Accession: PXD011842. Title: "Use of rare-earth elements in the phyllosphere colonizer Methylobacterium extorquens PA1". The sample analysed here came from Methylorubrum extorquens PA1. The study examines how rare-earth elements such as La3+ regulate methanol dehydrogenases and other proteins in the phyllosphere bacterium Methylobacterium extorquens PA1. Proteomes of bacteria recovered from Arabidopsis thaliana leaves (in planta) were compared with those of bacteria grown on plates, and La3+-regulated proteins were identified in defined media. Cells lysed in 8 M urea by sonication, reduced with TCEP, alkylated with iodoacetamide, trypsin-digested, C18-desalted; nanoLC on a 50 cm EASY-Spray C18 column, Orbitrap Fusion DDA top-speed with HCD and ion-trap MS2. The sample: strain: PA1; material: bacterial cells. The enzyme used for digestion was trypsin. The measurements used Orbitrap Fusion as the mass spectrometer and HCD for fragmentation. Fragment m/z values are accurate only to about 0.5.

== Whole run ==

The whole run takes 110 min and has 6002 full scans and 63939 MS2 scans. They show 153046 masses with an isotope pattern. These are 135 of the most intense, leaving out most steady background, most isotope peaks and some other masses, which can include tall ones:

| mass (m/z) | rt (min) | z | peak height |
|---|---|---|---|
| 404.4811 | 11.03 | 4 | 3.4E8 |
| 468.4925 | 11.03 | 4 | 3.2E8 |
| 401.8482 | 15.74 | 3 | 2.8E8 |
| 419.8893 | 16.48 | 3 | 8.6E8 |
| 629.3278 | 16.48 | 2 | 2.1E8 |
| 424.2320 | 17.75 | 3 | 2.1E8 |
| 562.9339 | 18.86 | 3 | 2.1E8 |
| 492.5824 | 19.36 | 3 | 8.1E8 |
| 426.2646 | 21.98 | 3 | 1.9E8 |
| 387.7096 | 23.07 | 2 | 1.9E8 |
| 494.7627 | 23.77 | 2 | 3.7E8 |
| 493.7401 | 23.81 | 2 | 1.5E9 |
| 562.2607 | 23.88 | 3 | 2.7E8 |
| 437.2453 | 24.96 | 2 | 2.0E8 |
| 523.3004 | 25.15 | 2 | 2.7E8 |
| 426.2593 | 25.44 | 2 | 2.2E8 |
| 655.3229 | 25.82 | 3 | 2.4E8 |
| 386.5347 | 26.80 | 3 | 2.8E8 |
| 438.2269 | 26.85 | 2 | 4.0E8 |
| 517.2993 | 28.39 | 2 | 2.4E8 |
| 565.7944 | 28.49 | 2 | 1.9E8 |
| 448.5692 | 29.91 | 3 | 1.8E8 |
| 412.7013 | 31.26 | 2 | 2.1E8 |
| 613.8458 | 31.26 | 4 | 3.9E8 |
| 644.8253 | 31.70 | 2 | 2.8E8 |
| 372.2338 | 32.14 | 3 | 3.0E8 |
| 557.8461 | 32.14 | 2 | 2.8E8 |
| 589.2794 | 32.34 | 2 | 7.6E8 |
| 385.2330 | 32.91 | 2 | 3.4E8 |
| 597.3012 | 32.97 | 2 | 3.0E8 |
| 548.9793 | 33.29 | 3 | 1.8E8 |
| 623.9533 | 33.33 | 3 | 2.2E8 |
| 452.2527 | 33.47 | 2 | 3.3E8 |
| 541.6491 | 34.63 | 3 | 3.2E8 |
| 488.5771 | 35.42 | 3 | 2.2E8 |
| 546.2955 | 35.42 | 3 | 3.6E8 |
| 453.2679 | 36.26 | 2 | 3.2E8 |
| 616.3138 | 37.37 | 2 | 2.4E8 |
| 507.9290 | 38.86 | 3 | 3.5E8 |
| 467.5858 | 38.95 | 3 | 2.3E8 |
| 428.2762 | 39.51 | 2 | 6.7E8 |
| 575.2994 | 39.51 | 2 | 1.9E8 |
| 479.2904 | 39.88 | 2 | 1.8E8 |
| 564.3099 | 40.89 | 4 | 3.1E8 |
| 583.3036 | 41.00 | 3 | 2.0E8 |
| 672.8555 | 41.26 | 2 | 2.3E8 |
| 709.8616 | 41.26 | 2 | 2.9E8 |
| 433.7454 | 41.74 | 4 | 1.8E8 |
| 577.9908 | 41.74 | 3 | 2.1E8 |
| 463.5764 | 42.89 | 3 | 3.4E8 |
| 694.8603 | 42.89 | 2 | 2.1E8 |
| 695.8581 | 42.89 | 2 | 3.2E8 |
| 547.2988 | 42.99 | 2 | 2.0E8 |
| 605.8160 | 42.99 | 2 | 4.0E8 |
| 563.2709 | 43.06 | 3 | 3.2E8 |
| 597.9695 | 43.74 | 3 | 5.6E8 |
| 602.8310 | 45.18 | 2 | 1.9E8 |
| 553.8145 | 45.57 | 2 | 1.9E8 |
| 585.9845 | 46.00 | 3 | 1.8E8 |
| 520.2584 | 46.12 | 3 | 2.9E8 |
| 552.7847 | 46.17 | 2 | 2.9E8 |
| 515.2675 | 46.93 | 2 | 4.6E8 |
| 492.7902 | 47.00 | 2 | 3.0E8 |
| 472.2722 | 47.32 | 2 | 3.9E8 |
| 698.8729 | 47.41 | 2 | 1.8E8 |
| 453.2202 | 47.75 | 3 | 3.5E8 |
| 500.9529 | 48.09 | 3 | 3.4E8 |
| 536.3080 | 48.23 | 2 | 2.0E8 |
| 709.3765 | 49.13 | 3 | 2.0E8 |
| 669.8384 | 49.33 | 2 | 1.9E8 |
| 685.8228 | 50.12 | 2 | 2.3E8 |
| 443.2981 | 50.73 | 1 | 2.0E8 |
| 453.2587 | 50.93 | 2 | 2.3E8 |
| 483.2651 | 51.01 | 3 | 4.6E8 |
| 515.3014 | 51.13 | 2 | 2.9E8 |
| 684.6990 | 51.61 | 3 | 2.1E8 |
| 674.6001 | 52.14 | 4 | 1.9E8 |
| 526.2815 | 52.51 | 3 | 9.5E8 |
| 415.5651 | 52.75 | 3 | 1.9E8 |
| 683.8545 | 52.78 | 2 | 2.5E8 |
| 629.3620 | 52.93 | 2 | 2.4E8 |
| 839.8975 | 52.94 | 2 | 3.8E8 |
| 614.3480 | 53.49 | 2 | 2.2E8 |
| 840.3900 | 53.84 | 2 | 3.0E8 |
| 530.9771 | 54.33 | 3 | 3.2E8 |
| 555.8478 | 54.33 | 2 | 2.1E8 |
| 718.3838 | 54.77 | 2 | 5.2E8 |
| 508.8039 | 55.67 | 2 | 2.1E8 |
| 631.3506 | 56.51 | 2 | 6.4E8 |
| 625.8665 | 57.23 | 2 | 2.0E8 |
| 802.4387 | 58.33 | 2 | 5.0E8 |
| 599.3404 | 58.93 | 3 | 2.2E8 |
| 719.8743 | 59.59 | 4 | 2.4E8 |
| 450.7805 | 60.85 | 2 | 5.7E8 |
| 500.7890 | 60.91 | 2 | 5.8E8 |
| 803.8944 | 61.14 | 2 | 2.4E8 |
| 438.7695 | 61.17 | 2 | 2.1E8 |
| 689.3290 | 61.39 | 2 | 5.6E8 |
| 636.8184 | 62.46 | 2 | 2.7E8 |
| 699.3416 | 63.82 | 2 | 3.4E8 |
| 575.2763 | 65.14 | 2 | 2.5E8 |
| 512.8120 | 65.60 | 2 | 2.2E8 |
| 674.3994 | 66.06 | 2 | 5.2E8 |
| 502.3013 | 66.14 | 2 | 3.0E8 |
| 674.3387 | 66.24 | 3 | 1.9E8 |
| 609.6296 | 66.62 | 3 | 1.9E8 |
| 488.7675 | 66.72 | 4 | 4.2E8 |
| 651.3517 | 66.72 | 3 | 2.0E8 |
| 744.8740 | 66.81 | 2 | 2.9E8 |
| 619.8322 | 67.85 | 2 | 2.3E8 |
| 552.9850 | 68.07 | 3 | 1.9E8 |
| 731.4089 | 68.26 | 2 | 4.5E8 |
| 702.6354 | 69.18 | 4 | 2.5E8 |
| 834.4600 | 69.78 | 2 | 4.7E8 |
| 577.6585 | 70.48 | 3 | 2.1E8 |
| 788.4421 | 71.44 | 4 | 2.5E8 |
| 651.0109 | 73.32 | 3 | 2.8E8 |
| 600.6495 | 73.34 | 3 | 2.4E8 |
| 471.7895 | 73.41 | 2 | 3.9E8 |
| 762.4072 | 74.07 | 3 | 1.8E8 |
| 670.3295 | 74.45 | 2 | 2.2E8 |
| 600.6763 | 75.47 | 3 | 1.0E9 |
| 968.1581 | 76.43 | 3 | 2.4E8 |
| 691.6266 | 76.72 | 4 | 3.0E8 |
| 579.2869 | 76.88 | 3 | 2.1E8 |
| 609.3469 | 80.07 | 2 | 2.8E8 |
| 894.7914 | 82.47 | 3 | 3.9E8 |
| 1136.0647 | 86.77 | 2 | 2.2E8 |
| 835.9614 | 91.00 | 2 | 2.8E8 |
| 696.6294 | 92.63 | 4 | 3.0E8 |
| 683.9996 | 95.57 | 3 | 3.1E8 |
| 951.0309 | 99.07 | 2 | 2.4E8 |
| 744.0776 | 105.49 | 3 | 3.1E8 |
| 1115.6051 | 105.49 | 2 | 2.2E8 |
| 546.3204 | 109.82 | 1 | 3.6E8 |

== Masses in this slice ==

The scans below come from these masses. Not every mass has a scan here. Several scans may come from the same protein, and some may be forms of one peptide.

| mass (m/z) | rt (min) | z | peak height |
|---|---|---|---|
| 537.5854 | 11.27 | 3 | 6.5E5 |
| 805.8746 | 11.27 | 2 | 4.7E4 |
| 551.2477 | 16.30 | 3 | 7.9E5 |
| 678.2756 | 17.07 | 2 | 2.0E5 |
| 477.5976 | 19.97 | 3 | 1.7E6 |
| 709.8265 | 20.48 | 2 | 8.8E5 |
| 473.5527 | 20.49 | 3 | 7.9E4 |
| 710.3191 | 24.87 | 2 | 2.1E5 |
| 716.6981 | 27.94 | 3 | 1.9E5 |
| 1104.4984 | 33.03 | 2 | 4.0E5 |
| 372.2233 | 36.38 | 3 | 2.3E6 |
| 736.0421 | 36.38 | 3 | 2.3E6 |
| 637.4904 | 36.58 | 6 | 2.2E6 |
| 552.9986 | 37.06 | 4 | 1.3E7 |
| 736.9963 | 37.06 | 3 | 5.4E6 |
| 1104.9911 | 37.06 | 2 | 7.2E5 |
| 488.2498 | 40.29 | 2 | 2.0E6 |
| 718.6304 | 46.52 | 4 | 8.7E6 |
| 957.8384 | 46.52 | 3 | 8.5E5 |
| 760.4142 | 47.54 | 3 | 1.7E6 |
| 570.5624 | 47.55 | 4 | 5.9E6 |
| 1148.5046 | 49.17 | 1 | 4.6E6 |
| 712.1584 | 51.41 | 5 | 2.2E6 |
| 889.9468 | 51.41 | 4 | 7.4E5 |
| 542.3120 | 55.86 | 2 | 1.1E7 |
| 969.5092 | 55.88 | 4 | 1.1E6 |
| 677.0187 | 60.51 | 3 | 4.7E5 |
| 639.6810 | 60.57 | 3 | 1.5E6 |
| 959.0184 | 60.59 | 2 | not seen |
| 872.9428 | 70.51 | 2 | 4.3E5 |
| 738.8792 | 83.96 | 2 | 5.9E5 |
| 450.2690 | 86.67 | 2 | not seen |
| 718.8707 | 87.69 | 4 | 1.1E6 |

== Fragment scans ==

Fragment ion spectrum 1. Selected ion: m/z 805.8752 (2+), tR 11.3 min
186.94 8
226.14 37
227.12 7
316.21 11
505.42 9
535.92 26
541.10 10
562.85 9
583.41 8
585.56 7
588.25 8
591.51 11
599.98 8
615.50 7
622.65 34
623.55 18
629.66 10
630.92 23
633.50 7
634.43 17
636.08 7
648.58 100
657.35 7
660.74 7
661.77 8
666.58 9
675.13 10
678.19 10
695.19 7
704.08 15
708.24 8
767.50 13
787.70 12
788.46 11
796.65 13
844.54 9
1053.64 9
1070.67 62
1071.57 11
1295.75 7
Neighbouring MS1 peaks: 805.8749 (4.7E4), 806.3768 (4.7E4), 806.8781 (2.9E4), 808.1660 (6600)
Ion assignments:
mz,ion
648.58,y11++
1070.67,y9
535.92,y9++
704.08,y12-H2O++
767.50,b7
1071.57,y9 13C
316.21,b3
505.42,y4
1053.64,y9-NH3
844.54,y7
599.98,y10++
1295.75,y11
615.50,y5-H2O
633.50,y5
Call: GEEPQPEPNQDSKR (99%)

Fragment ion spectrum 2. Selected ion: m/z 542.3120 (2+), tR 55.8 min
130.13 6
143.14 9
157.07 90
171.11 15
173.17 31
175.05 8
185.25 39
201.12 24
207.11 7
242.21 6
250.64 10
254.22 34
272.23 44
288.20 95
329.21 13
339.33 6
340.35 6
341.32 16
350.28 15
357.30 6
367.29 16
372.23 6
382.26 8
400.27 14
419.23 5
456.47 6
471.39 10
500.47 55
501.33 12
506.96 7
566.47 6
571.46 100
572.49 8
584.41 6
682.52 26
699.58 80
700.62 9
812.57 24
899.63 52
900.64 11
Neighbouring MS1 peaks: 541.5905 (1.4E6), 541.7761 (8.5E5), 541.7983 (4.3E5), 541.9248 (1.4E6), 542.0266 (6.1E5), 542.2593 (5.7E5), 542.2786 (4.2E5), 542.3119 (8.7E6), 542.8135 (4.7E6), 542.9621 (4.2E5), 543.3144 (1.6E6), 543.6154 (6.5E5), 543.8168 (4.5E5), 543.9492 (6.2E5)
Ion assignments:
mz,ion
571.46,y5
288.20,y2
699.58,y6
500.47,y4
899.63,y8
272.23,b3
185.25,b2
254.22,b3-H2O
682.52,y6-NH3
812.57,y7
341.32,y6-H2O++
367.29,b4-H2O
350.28,y6++
501.33,y4 13C
900.64,y8 13C
700.62,y6 13C
175.05,y1
572.49,y5 13C
506.96,y9++
357.30,a4
584.41,b6
566.47,b6-H2O
Call: AISLQAPDIR (99%)

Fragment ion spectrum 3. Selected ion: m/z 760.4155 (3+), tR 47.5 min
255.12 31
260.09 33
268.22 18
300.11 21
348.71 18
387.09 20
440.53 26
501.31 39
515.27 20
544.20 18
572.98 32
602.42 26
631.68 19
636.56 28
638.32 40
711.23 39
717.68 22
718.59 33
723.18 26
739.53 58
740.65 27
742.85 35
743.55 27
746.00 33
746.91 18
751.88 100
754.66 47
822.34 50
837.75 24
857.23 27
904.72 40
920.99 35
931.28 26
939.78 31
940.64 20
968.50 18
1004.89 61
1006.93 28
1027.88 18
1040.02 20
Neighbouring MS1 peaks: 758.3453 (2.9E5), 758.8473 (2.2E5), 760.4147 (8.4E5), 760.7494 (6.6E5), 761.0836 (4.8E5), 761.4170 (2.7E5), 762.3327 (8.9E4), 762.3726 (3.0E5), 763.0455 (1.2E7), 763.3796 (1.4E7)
Ion assignments:
mz,ion
751.88,b14++
1004.89,b20++
754.66,precursor-H2O+++
711.23,y13++
572.98,b11++
1006.93,y10
636.56,y6
440.53,y4
723.18,y21+++
268.22,b3-H2O
Call: LATVGFGGRREEVEAAPVPAPR (85%)

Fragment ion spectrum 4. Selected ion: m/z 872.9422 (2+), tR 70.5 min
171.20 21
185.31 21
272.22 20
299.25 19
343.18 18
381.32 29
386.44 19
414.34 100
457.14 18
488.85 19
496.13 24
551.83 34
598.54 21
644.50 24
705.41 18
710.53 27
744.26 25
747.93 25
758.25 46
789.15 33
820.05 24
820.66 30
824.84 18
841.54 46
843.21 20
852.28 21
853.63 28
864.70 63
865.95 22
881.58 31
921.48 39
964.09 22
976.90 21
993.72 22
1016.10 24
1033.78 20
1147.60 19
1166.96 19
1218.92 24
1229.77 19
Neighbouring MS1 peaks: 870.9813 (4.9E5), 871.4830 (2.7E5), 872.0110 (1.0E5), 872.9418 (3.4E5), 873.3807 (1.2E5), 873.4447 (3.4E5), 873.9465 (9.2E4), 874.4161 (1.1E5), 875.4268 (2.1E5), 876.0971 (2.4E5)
Ion assignments:
mz,ion
414.34,b5
381.32,y3
710.53,y6
1218.92,y11
598.54,b7
1033.78,y9
272.22,b3
1147.60,y10
386.44,a5
Call: AAEAAIANPLLDDVSM(ox)K (95%)

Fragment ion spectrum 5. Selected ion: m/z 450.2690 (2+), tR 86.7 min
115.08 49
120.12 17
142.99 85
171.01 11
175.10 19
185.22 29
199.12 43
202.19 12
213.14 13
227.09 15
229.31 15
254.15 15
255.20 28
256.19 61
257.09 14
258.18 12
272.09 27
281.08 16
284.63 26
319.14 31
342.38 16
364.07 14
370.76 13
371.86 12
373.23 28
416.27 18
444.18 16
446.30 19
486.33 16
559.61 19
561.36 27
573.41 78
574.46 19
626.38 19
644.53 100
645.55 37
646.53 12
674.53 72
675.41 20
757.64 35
Ion assignments:
mz,ion
644.53,y6
142.99,b1
573.41,y5
256.19,b2
115.08,a1
645.55,y6 13C
757.64,y7
373.23,y3
255.20,y2-NH3
272.09,y2
626.38,y6-H2O
574.46,y5 13C
175.10,y1
486.33,y4
254.15,y2-H2O
Call: (carb)-VLASLTPR (85%)

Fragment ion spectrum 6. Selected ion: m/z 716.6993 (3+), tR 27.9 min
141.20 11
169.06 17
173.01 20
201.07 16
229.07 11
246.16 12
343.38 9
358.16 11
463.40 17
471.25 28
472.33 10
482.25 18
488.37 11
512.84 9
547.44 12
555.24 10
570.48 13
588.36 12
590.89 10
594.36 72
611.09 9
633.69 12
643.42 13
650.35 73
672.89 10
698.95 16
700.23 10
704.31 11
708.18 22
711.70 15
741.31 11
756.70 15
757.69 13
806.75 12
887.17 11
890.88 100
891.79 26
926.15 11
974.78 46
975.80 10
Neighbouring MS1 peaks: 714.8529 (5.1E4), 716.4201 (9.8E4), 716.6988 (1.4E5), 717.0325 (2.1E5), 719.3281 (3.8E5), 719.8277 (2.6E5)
Ion assignments:
mz,ion
890.88,y16++
650.35,y18+++ or b7-H2O
594.36,y16+++
974.78,y18++
173.01,a2
201.07,b2
756.70,y7
643.42,y6
806.75,y14++
246.16,y2
229.07,y2-NH3
741.31,y13++
926.15,y17++
343.38,y3
Call: AEPAPAMHHHDVVLTQAPAR (99%)

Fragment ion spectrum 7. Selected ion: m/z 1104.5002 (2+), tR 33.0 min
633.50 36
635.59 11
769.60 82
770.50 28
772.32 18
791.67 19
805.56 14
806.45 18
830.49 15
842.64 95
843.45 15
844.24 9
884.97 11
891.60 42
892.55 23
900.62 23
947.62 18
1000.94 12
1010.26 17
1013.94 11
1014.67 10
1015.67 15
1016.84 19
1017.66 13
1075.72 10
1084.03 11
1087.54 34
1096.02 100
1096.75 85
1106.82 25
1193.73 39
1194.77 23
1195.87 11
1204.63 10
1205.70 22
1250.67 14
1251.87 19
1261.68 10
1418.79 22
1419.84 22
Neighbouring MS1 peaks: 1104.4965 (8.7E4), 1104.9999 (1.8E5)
Ion assignments:
mz,ion
842.64,y16++
891.60,b7
633.50,y5
892.55,b7 13C
1419.84,y14 13C
1418.79,y14
947.62,y9
805.56,y7
1075.72,y10
1261.68,b11
Call: FFDDHKTNGAQAAGDQGLC(cam)R (90%)

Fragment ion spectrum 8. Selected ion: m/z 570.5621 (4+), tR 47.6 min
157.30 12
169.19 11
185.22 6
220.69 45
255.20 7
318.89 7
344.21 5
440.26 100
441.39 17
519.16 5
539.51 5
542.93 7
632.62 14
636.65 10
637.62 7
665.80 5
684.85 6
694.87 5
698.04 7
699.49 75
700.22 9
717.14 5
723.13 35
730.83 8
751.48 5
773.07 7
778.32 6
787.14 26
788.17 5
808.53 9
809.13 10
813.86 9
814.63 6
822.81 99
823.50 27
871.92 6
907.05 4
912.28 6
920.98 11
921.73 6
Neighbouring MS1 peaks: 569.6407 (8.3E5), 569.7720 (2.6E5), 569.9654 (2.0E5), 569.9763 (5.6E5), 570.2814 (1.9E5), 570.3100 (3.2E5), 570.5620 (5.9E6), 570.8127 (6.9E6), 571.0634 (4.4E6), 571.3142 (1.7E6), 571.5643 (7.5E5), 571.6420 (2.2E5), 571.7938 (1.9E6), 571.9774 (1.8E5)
Same neutral mass as scan 3, at another charge and at about the same time. Recurring here: that scan's b14++, y4, y6 and y21+++.
Ion assignments:
mz,ion
440.26,y4
822.81,b16++
699.49,y20+++
220.69,y4++
723.13,y21+++
787.14,b15++
441.39,y4 13C
632.62,y18+++ or y12++
157.30,a2 or y1-H2O
920.98,b18++
636.65,y6
813.86,b16-H2O++ or b16-NH3++
808.53,y15-H2O++
318.89,y6++
255.20,y2-NH3
185.22,b2
539.51,y5
751.48,b14++
Call: LATVGFGGRREEVEAAPVPAPR (99%)

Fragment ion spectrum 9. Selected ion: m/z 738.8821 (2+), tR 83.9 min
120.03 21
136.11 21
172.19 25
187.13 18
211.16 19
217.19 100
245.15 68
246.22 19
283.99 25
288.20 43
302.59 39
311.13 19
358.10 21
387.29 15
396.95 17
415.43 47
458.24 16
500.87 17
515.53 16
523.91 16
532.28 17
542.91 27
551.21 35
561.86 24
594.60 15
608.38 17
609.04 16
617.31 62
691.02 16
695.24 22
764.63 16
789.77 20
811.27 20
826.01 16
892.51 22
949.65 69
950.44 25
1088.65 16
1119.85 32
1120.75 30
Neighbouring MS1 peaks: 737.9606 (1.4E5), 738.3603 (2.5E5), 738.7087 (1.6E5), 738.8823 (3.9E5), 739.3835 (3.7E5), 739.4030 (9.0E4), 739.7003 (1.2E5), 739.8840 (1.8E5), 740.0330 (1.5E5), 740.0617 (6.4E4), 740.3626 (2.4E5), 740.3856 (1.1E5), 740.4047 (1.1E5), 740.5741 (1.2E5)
Ion assignments:
mz,ion
217.19,a2
949.65,y8
245.15,b2
617.31,y11++
415.43,b4
288.20,y2
1119.85,y10
892.51,y7
358.10,b3
387.29,a4
Call: MILGIGTDLC(cam)DIR (99%)

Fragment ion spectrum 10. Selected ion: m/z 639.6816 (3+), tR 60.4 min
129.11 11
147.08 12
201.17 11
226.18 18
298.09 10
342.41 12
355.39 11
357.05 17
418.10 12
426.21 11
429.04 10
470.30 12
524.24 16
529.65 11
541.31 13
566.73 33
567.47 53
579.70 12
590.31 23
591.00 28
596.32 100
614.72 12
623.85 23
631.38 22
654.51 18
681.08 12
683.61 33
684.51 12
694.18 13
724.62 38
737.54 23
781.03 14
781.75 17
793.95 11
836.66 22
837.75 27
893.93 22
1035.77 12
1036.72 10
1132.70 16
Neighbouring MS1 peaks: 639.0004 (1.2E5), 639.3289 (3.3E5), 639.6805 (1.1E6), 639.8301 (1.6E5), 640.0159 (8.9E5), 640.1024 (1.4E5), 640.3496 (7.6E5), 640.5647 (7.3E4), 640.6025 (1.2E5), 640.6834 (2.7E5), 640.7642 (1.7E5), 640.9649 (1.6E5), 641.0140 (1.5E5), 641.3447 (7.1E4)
Ion assignments:
mz,ion
596.32,y16+++
724.62,y13++
566.73,y10++
623.85,y11++
893.93,y16++
357.05,b3
1132.70,y10
781.03,y14++
681.08,y12++
147.08,y1
470.30,b4
1035.77,y9
201.17,a2
129.11,y1-H2O
Call: MPQISDLPPHTQAQILK (99%)

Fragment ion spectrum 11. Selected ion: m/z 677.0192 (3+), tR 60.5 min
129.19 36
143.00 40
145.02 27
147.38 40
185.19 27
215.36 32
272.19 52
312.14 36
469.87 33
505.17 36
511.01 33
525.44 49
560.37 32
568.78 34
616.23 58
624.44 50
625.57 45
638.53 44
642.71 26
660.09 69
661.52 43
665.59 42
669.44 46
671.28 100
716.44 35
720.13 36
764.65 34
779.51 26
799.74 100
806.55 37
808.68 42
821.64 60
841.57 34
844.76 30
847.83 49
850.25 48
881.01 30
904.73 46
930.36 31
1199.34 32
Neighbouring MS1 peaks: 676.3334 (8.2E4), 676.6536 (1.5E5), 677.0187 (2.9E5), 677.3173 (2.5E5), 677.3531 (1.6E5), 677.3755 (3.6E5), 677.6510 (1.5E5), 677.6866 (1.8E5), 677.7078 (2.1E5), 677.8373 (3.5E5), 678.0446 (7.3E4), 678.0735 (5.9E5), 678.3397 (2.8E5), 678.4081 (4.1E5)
Ion assignments:
mz,ion
671.28,precursor-H2O+++
272.19,b3
808.68,y15++
665.59,y6
143.00,b2
716.44,y13++
764.65,y7
560.37,y5-H2O
Call: AAEAAIANPLLDDVSM(ox)KGAR (90%)

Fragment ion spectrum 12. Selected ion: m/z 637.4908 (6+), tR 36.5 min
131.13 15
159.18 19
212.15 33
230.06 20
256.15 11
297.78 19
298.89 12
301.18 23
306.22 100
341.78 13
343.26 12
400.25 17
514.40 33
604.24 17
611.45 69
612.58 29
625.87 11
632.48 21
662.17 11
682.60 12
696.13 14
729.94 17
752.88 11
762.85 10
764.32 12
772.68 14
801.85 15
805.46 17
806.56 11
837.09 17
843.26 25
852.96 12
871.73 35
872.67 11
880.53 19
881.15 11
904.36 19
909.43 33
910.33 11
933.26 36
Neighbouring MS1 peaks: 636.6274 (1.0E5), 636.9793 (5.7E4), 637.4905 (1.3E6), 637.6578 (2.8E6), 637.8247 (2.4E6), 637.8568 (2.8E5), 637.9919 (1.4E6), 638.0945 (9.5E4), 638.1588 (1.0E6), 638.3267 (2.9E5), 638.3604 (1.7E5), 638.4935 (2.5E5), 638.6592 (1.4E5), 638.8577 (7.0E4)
Ion assignments:
mz,ion
306.22,y6++
611.45,y6
212.15,b3-H2O
514.40,y5
612.58,y6 13C
301.18,b4
230.06,b3
159.18,b2
400.25,y4
131.13,a2
341.78,y7++
852.96,y24+++
682.60,y7
Call: ASAALSPASTHQAAQQN(deam)GHQPSHRPGPEPLLAPNAGPR (45%)

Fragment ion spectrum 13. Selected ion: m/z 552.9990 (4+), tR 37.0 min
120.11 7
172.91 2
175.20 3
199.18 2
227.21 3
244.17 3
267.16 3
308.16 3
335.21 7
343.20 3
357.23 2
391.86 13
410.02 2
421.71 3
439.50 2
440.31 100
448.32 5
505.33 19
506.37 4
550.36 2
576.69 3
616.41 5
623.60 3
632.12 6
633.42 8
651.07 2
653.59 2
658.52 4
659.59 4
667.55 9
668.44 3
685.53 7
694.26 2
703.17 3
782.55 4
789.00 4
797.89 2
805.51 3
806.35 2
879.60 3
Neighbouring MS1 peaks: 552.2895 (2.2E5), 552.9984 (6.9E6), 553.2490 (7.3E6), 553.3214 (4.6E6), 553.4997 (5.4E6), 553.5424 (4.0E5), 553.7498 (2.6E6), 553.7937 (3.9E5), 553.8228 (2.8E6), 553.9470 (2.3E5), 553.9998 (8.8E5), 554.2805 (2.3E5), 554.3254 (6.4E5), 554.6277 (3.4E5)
Ion assignments:
mz,ion
505.33,y4
667.55,b12++
633.42,y5
335.21,y2
448.32,y3
616.41,y5-NH3
506.37,y4 13C
789.00,b15++
805.51,y7
267.16,a2
175.20,y1
Call: FFDDHKTN(deam)GAQAAGDQGLC(cam)R (80%); FFDDHKTNGAQ(deam)AAGDQGLC(cam)R (5%)
The fragments leave the site open.

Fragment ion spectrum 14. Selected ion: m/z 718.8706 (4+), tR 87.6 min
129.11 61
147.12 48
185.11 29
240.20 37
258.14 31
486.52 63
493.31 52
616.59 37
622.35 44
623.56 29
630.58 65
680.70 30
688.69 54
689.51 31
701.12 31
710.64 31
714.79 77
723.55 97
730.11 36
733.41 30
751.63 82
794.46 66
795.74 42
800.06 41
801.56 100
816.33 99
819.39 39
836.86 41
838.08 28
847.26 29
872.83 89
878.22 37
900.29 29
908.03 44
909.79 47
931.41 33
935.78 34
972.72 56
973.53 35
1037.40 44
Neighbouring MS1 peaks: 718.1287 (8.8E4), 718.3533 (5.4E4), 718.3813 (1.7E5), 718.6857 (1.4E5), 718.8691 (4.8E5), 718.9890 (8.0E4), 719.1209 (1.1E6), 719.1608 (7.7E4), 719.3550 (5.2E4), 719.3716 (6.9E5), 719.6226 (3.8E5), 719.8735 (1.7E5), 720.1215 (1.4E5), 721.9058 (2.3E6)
Ion assignments:
mz,ion
801.56,y7
816.33,b14++
872.83,b15++
714.79,precursor-H2O++++
794.46,y21+++
486.52,y4
972.72,b17++
493.31,b4
147.12,y1
909.79,b24+++
622.35,b5
908.03,b16++
Call: (pyro)-QMLHEIGREPTPEELAEKLAMPLEK (90%)

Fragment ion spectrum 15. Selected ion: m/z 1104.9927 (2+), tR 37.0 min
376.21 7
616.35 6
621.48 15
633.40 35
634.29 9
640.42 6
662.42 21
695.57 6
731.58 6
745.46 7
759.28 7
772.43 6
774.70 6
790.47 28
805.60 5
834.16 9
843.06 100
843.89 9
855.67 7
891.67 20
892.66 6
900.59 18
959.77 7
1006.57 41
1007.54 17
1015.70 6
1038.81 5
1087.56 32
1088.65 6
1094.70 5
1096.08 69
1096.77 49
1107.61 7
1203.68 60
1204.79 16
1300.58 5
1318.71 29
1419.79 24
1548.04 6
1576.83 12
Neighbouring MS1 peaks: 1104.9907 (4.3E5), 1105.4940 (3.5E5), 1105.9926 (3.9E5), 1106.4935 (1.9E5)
Relative to scan 7, the neutral mass is about 0.99 Da heavier. Recurring here: scan 7's y5, y7 and y16++.
Ion assignments:
mz,ion
843.06,y16++
1096.08,precursor-H2O++
1203.68,y12
1006.57,b8
633.40,y5
1318.71,y13
790.47,b6
1419.79,y14
662.42,b5
891.67,b7 or y17-H2O++
900.59,y17++
1007.54,b8 13C
1204.79,y12 13C
1576.83,b15
634.29,y5 13C
834.16,y16-H2O++
772.43,b6-H2O
774.70,y15++
1548.04,y15
616.35,y5-NH3
1300.58,y13-H2O
805.60,y7
Call: FFDDHKTN(deam)GAQAAGDQGLC(cam)R (90%)

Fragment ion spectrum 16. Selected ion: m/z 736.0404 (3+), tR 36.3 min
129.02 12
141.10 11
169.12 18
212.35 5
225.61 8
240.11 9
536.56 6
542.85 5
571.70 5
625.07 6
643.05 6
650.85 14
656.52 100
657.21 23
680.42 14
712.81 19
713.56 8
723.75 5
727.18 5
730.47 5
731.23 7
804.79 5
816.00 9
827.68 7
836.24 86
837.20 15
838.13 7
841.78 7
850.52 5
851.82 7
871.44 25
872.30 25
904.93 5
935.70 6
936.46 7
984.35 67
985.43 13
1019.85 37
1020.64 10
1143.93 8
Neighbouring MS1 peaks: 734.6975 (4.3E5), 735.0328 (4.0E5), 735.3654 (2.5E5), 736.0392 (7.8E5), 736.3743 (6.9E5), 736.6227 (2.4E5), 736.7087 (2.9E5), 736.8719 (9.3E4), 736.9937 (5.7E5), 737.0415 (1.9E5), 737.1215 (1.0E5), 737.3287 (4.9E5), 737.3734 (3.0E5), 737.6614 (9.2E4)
Ion assignments:
mz,ion
656.52,y18+++
836.24,y15++
984.35,y18++
1019.85,y19++
871.44,y16++
712.81,y20+++
169.12,b2
141.10,a2
240.11,b3
935.70,y17++
625.07,b12++
723.75,y13++
Call: APAPQAPQYRPAQGNLDAQGR (90%)

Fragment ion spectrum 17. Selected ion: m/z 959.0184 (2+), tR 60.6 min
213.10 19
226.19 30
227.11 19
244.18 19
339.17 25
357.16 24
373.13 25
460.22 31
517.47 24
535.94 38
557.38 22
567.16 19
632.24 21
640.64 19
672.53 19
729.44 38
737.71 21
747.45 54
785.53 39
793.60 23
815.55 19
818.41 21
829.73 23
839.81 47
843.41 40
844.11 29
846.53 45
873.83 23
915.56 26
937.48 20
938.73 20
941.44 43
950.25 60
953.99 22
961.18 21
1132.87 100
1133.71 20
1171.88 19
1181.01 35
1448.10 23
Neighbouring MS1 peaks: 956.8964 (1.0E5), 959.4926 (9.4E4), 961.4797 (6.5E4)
Same neutral mass as scan 10, in a different charge state and at about the same time. The peaks in common include scan 10's b3, y10 and y10++.
Ion assignments:
mz,ion
1132.87,y10
950.25,precursor-H2O++
785.53,b7
339.17,b3-H2O
373.13,y3
357.16,b3
829.73,b15++
1448.10,y13
557.38,b5
938.73,y8
1133.71,y10 13C
567.16,y10++
672.53,b6
Call: MPQISDLPPHTQAQILK (99%)

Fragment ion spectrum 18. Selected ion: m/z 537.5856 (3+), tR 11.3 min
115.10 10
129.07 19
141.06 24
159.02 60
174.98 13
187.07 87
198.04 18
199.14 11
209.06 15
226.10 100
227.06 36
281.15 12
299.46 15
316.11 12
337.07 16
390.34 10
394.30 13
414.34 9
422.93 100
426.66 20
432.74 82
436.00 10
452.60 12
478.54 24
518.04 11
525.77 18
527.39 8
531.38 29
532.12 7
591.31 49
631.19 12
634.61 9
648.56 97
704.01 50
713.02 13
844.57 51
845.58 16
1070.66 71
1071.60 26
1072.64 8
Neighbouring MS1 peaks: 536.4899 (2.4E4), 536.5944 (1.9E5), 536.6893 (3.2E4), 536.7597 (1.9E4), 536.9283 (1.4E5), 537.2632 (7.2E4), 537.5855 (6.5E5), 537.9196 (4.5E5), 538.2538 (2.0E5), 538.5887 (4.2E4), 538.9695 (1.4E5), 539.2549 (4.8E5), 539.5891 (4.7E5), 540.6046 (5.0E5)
Same neutral mass as scan 1, in a different charge state and at about the same time. Shared peaks include that scan's b3, y7, y9 and y11++.
Ion assignments:
mz,ion
422.93,y7++
648.56,y11++
187.07,b2
432.74,b8++ or y11+++
1070.66,y9
159.02,a2
844.57,y7
704.01,y12-H2O++
1071.60,y9 13C
845.58,y7 13C
174.98,y1
713.02,y12++
316.11,b3
390.34,y3
Call: GEEPQPEPNQDSKR (90%)

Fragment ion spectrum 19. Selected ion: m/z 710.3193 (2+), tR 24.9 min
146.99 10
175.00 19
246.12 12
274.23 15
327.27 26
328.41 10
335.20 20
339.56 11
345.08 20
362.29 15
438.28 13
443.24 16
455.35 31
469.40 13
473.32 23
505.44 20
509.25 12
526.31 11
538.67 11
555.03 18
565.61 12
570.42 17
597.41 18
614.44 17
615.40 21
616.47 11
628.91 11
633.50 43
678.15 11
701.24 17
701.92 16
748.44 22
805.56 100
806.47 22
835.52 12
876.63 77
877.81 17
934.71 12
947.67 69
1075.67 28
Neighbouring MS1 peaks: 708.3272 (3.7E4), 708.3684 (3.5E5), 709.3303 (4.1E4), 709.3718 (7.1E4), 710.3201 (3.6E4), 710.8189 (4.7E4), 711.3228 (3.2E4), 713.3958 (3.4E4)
Relative to scan 7, the neutral mass is about 788.36 Da lighter. Recurring here: that scan's y5, y7, y9 and y10. Shifted by that mass: scan 7's b11 to 473.32 (b5 here).
Ion assignments:
mz,ion
805.56,y7
876.63,y8
947.67,y9
633.50,y5
455.35,b5-H2O
1075.67,y10
327.27,b4-H2O
473.32,b5
806.47,y7 13C
748.44,y6
615.40,b7 or y5-H2O
335.20,y2
345.08,b4
505.44,y4
175.00,y1
597.41,b7-H2O
701.24,precursor-H2O++
877.81,y8 13C
274.23,b3
246.12,a3
526.31,b6-H2O
538.67,y10++
Call: TN(deam)GAQAAGDQGLC(cam)R (98%)

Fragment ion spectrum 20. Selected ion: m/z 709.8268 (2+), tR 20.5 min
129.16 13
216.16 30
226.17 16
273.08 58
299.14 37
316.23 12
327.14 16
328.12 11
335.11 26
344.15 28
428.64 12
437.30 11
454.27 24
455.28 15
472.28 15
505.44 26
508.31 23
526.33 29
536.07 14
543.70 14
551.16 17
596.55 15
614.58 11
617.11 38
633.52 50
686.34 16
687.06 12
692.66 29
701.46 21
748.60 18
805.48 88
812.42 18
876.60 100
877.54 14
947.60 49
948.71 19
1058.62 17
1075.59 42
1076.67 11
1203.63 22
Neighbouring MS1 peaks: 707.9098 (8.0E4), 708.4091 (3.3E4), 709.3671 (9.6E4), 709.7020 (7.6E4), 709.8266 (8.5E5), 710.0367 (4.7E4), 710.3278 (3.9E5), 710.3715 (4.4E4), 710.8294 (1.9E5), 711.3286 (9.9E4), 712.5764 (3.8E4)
Compared with scan 19, this peptide measures about 0.98 Da lighter. Recurring here: that scan's y2, y4, y5, y6, y7, y8, y9 and y10.
Ion assignments:
mz,ion
876.60,y8
805.48,y7
273.08,b3
633.52,y5
947.60,y9
1075.59,y10
216.16,b2
526.33,b6-NH3
344.15,b4
505.44,y4
335.11,y2
454.27,b5-H2O
1203.63,y12
948.71,y9 13C
748.60,y6
1058.62,y10-NH3
327.14,b4-NH3
472.28,b5
877.54,y8 13C
316.23,a4
1076.67,y10 13C
614.58,b7
Call: TNGAQAAGDQGLC(cam)R (99%)

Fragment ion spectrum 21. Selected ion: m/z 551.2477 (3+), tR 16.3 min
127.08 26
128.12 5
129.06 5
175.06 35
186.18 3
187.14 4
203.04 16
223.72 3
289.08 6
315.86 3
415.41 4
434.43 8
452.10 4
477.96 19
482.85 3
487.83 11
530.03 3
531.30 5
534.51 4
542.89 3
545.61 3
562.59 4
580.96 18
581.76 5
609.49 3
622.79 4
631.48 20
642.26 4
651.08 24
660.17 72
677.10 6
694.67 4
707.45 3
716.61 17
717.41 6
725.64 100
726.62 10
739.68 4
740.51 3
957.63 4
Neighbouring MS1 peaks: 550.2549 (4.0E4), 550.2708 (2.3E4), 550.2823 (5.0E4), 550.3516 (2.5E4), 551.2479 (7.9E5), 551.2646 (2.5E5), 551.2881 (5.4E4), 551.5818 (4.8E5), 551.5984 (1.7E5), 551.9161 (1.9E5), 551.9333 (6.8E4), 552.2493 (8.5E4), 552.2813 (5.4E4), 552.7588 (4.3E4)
Ion assignments:
mz,ion
725.64,y14++
660.17,y13++ or b7-H2O
175.06,y1
651.08,y13-H2O++ or y13-NH3++
631.48,y12++
477.96,y14-H2O+++
580.96,y11++
716.61,y14-H2O++ or y14-NH3++
203.04,b2
487.83,y9++
289.08,y2
531.30,b6-H2O
452.10,y8++
Call: AMMGTGEASGENRANR (99%)

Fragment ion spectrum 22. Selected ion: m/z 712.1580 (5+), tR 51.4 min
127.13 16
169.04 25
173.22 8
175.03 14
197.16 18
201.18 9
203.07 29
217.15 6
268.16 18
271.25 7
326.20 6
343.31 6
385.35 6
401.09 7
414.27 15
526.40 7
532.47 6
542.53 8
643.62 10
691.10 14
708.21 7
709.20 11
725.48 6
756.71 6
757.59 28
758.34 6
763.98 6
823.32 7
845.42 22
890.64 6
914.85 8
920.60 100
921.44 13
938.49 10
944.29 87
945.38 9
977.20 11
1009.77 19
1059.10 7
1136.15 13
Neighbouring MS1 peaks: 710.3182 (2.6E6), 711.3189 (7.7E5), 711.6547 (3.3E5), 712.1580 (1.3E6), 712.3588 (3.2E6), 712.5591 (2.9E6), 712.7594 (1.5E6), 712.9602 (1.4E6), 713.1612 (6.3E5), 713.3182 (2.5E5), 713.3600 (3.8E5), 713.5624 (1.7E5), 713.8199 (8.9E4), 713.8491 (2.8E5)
Compared with scan 6, this peptide measures about 1408.68 Da heavier. Recurring here: scan 6's y3, y6 and y16++.
Ion assignments:
mz,ion
920.60,y25+++
944.29,y26+++
203.07,b2
414.27,y4
175.03,y1 or a2
977.20,y27+++
643.62,y6
542.53,y5
532.47,b5
343.31,y3
326.20,y3-NH3
385.35,b4-H2O
890.64,y16++
Call: AMLSEPVAPEPMRAEPAPAMHHHDVVLTQAPAR (90%)

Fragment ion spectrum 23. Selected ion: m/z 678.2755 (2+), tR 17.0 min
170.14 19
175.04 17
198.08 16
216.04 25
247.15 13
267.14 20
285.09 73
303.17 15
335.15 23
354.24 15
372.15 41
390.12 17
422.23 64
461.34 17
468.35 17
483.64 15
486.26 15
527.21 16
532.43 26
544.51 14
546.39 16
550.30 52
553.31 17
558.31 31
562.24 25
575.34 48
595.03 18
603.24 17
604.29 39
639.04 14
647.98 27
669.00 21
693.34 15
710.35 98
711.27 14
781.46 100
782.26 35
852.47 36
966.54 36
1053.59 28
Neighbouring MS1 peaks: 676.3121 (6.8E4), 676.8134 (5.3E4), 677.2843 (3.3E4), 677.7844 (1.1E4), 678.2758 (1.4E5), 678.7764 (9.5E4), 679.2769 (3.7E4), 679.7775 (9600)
Ion assignments:
mz,ion
781.46,y6
710.35,y5
285.09,b3-H2O
422.23,y3
550.30,y4
575.34,b6
372.15,b4-H2O
852.47,y7
966.54,y8
558.31,b6-NH3
1053.59,y9
216.04,b2
335.15,y2
175.04,y1
390.12,b4
198.08,b2-H2O
527.21,y9++
693.34,y5-NH3
303.17,b3
486.26,b5-H2O
711.27,y5 13C
Call: (carb)-ATSSNAAC(cam)QSC(cam)R (90%)

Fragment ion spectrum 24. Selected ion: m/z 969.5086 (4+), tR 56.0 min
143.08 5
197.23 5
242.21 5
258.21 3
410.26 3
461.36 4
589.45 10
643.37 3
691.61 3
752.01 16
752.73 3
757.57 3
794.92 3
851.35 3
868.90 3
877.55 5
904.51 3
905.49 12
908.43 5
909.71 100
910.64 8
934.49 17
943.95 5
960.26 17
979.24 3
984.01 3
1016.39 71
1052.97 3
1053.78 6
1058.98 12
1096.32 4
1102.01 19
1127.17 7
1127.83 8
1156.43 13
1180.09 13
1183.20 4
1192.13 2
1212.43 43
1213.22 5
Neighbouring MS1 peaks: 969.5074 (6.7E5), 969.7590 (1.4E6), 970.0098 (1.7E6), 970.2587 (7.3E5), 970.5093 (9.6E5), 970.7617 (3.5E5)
Ion assignments:
mz,ion
1212.43,y34+++
1102.01,y31+++
934.49,y8
960.26,b19++
752.01,y21+++
1180.09,y33+++
1058.98,y30+++
1127.17,y21++
143.08,b2
242.21,b3
794.92,y22+++
979.24,y18++
410.26,b5
Call: AAVPAYEQPAPAQAQEPAQAANGPYVPPRPQLARPPR (90%)

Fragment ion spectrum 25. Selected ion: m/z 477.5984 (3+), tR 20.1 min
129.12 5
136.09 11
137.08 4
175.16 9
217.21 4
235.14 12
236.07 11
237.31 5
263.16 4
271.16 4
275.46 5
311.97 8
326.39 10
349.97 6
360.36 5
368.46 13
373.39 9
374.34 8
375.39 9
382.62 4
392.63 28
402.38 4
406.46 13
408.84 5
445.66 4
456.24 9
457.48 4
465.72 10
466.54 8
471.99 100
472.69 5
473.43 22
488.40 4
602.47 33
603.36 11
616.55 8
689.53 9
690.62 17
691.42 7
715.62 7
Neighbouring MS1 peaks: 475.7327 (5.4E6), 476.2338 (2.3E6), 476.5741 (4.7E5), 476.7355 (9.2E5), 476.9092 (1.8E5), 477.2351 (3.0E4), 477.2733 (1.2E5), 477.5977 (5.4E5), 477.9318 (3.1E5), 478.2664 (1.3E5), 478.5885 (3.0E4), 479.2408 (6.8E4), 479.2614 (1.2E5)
Ion assignments:
mz,ion
471.99,precursor-H2O+++
602.47,y5
473.43,y4
406.46,b7-H2O++
603.36,y5 13C
456.24,b4 or y4-NH3
175.16,y1
616.55,y10++
715.62,y6
402.38,y3
488.40,y8++
Call: QAKKEMIEANLR (99%)

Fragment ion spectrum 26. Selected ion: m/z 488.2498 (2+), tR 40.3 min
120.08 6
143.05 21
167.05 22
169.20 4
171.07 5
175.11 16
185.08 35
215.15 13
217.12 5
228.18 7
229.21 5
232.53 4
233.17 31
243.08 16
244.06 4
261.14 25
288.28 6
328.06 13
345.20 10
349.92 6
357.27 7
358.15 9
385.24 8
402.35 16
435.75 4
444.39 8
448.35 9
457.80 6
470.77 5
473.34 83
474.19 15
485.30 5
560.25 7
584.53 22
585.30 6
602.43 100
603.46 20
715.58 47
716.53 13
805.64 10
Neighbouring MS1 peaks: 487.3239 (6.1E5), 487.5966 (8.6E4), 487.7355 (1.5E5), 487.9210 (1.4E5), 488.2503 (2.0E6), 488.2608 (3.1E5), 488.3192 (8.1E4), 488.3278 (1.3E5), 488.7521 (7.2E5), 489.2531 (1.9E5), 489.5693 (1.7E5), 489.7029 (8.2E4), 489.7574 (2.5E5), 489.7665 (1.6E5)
Relative to scan 25, the neutral mass is about 455.29 Da lighter. Shared peaks include that scan's y1, y3, y4, y5 and y6.
Ion assignments:
mz,ion
602.43,y5
473.34,y4
715.58,y6
233.17,a2
261.14,b2
603.46,y5 13C
243.08,b2-H2O
175.11,y1
402.35,y3
474.19,y4 13C
716.53,y6 13C
358.15,y6++
385.24,y3-NH3
288.28,y2
485.30,b4-H2O
Call: EMIEANLR (99%)

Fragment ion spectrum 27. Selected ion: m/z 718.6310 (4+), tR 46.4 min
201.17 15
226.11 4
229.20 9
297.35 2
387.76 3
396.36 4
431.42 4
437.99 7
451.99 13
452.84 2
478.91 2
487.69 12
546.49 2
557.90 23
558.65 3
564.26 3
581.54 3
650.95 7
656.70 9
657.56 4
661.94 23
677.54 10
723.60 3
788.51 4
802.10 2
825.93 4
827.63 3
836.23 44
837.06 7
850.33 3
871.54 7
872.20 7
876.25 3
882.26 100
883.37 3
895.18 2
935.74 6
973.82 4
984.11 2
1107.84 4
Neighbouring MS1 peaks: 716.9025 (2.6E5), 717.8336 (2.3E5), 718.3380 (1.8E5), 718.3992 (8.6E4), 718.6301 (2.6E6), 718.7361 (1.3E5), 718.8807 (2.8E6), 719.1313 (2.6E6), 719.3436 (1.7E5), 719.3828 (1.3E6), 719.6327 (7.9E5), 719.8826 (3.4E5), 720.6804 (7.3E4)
Relative to scan 16, the neutral mass is about 665.40 Da heavier. Shared peaks include that scan's y13++, y15++, y16++, y17++, y18++ and y18+++.
Ion assignments:
mz,ion
882.26,y25+++
836.23,y15++
557.90,y15+++
201.17,a2
229.20,b2
656.70,y18+++
871.54,y16++
935.74,y17++
431.42,y4
723.60,y13++
984.11,y18++
Call: VEPALRAPAPQAPQYRPAQGNLDAQGR (90%)

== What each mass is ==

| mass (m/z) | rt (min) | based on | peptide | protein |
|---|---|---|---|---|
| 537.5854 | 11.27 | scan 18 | GEEPQPEPNQDSKR | ftsZ |
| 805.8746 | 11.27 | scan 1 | GEEPQPEPNQDSKR | ftsZ |
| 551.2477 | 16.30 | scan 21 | AMMGTGEASGENRANR | ftsZ |
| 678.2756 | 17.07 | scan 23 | (carb)-ATSSNAAC(cam)QSC(cam)R | Uncharacterized protein (A0A1S1P0S4) |
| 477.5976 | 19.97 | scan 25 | QAKKEMIEANLR | rpoD |
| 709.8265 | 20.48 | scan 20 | TNGAQAAGDQGLC(cam)R | Uncharacterized protein (A0A1S1P0S4) |
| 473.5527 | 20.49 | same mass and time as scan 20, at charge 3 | TNGAQAAGDQGLC(cam)R | Uncharacterized protein (A0A1S1P0S4) |
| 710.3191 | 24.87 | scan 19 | TN(deam)GAQAAGDQGLC(cam)R | Uncharacterized protein (A0A1S1P0S4) |
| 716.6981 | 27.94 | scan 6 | AEPAPAMHHHDVVLTQAPAR | ftsZ |
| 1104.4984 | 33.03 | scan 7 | FFDDHKTNGAQAAGDQGLC(cam)R | Uncharacterized protein (A0A1S1P0S4) |
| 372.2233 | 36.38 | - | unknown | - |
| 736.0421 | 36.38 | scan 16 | APAPQAPQYRPAQGNLDAQGR | ftsZ |
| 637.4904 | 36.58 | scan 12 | ASAALSPASTHQAAQQN(deam)GHQPSHRPGPEPLLAPNAGPR (only a guess) | ftsZ, if the peptide is right |
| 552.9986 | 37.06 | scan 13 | FFDDHKTN(deam)GAQAAGDQGLC(cam)R (site uncertain) | Uncharacterized protein (A0A1S1P0S4) |
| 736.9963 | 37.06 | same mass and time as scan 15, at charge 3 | FFDDHKTN(deam)GAQAAGDQGLC(cam)R | Uncharacterized protein (A0A1S1P0S4) |
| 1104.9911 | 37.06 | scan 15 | FFDDHKTN(deam)GAQAAGDQGLC(cam)R | Uncharacterized protein (A0A1S1P0S4) |
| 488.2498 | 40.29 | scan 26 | EMIEANLR | rpoD |
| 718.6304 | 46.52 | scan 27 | VEPALRAPAPQAPQYRPAQGNLDAQGR | ftsZ |
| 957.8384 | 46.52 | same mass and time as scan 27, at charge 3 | VEPALRAPAPQAPQYRPAQGNLDAQGR | ftsZ |
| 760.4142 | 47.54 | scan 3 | LATVGFGGRREEVEAAPVPAPR | ftsZ |
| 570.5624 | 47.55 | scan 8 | LATVGFGGRREEVEAAPVPAPR | ftsZ |
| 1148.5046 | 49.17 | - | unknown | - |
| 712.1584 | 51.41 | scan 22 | AMLSEPVAPEPMRAEPAPAMHHHDVVLTQAPAR | ftsZ |
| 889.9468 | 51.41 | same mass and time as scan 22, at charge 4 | AMLSEPVAPEPMRAEPAPAMHHHDVVLTQAPAR | ftsZ |
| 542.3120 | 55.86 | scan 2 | AISLQAPDIR | ftsZ |
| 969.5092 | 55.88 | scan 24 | AAVPAYEQPAPAQAQEPAQAANGPYVPPRPQLARPPR | ftsZ |
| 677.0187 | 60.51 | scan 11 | AAEAAIANPLLDDVSM(ox)KGAR | ftsZ |
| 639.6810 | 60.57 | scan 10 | MPQISDLPPHTQAQILK | ftsZ |
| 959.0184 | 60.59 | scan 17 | MPQISDLPPHTQAQILK | ftsZ |
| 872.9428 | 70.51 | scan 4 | AAEAAIANPLLDDVSM(ox)K | ftsZ |
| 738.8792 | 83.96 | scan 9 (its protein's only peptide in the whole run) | MILGIGTDLC(cam)DIR | acpS (rests on one peptide) |
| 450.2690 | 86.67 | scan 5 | (carb)-VLASLTPR | rpoD |
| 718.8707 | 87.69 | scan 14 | (pyro)-QMLHEIGREPTPEELAEKLAMPLEK | rpoD |

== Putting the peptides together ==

- Scans 1, 2, 3, 4, 6, 8, 10, 11, 16, 17, 18, 21, 22, 24 and 27: 12 peptides of Cell division protein FtsZ (ftsZ, A0AAX3WBU7, Methylorubrum extorquens). These scans cover residues 2-11, 227-262, 394-480, 483-496, 503-524 and 536-562 of its 585 residues. Scan 12 may belong here too.
- Scans 5, 14, 25 and 26: 4 peptides of RNA polymerase sigma factor RpoD (rpoD, A0A2N9AYB8, Methylorubrum extorquens). These scans cover residues 427-438, 522-546 and 600-607 of its 666 residues.
- Scans 7, 13, 15, 19, 20 and 23: 3 peptides of Uncharacterized protein (BK022_23385, A0A1S1P0S4, Methylorubrum extorquens). These scans cover residues 2-33 of its 69 residues.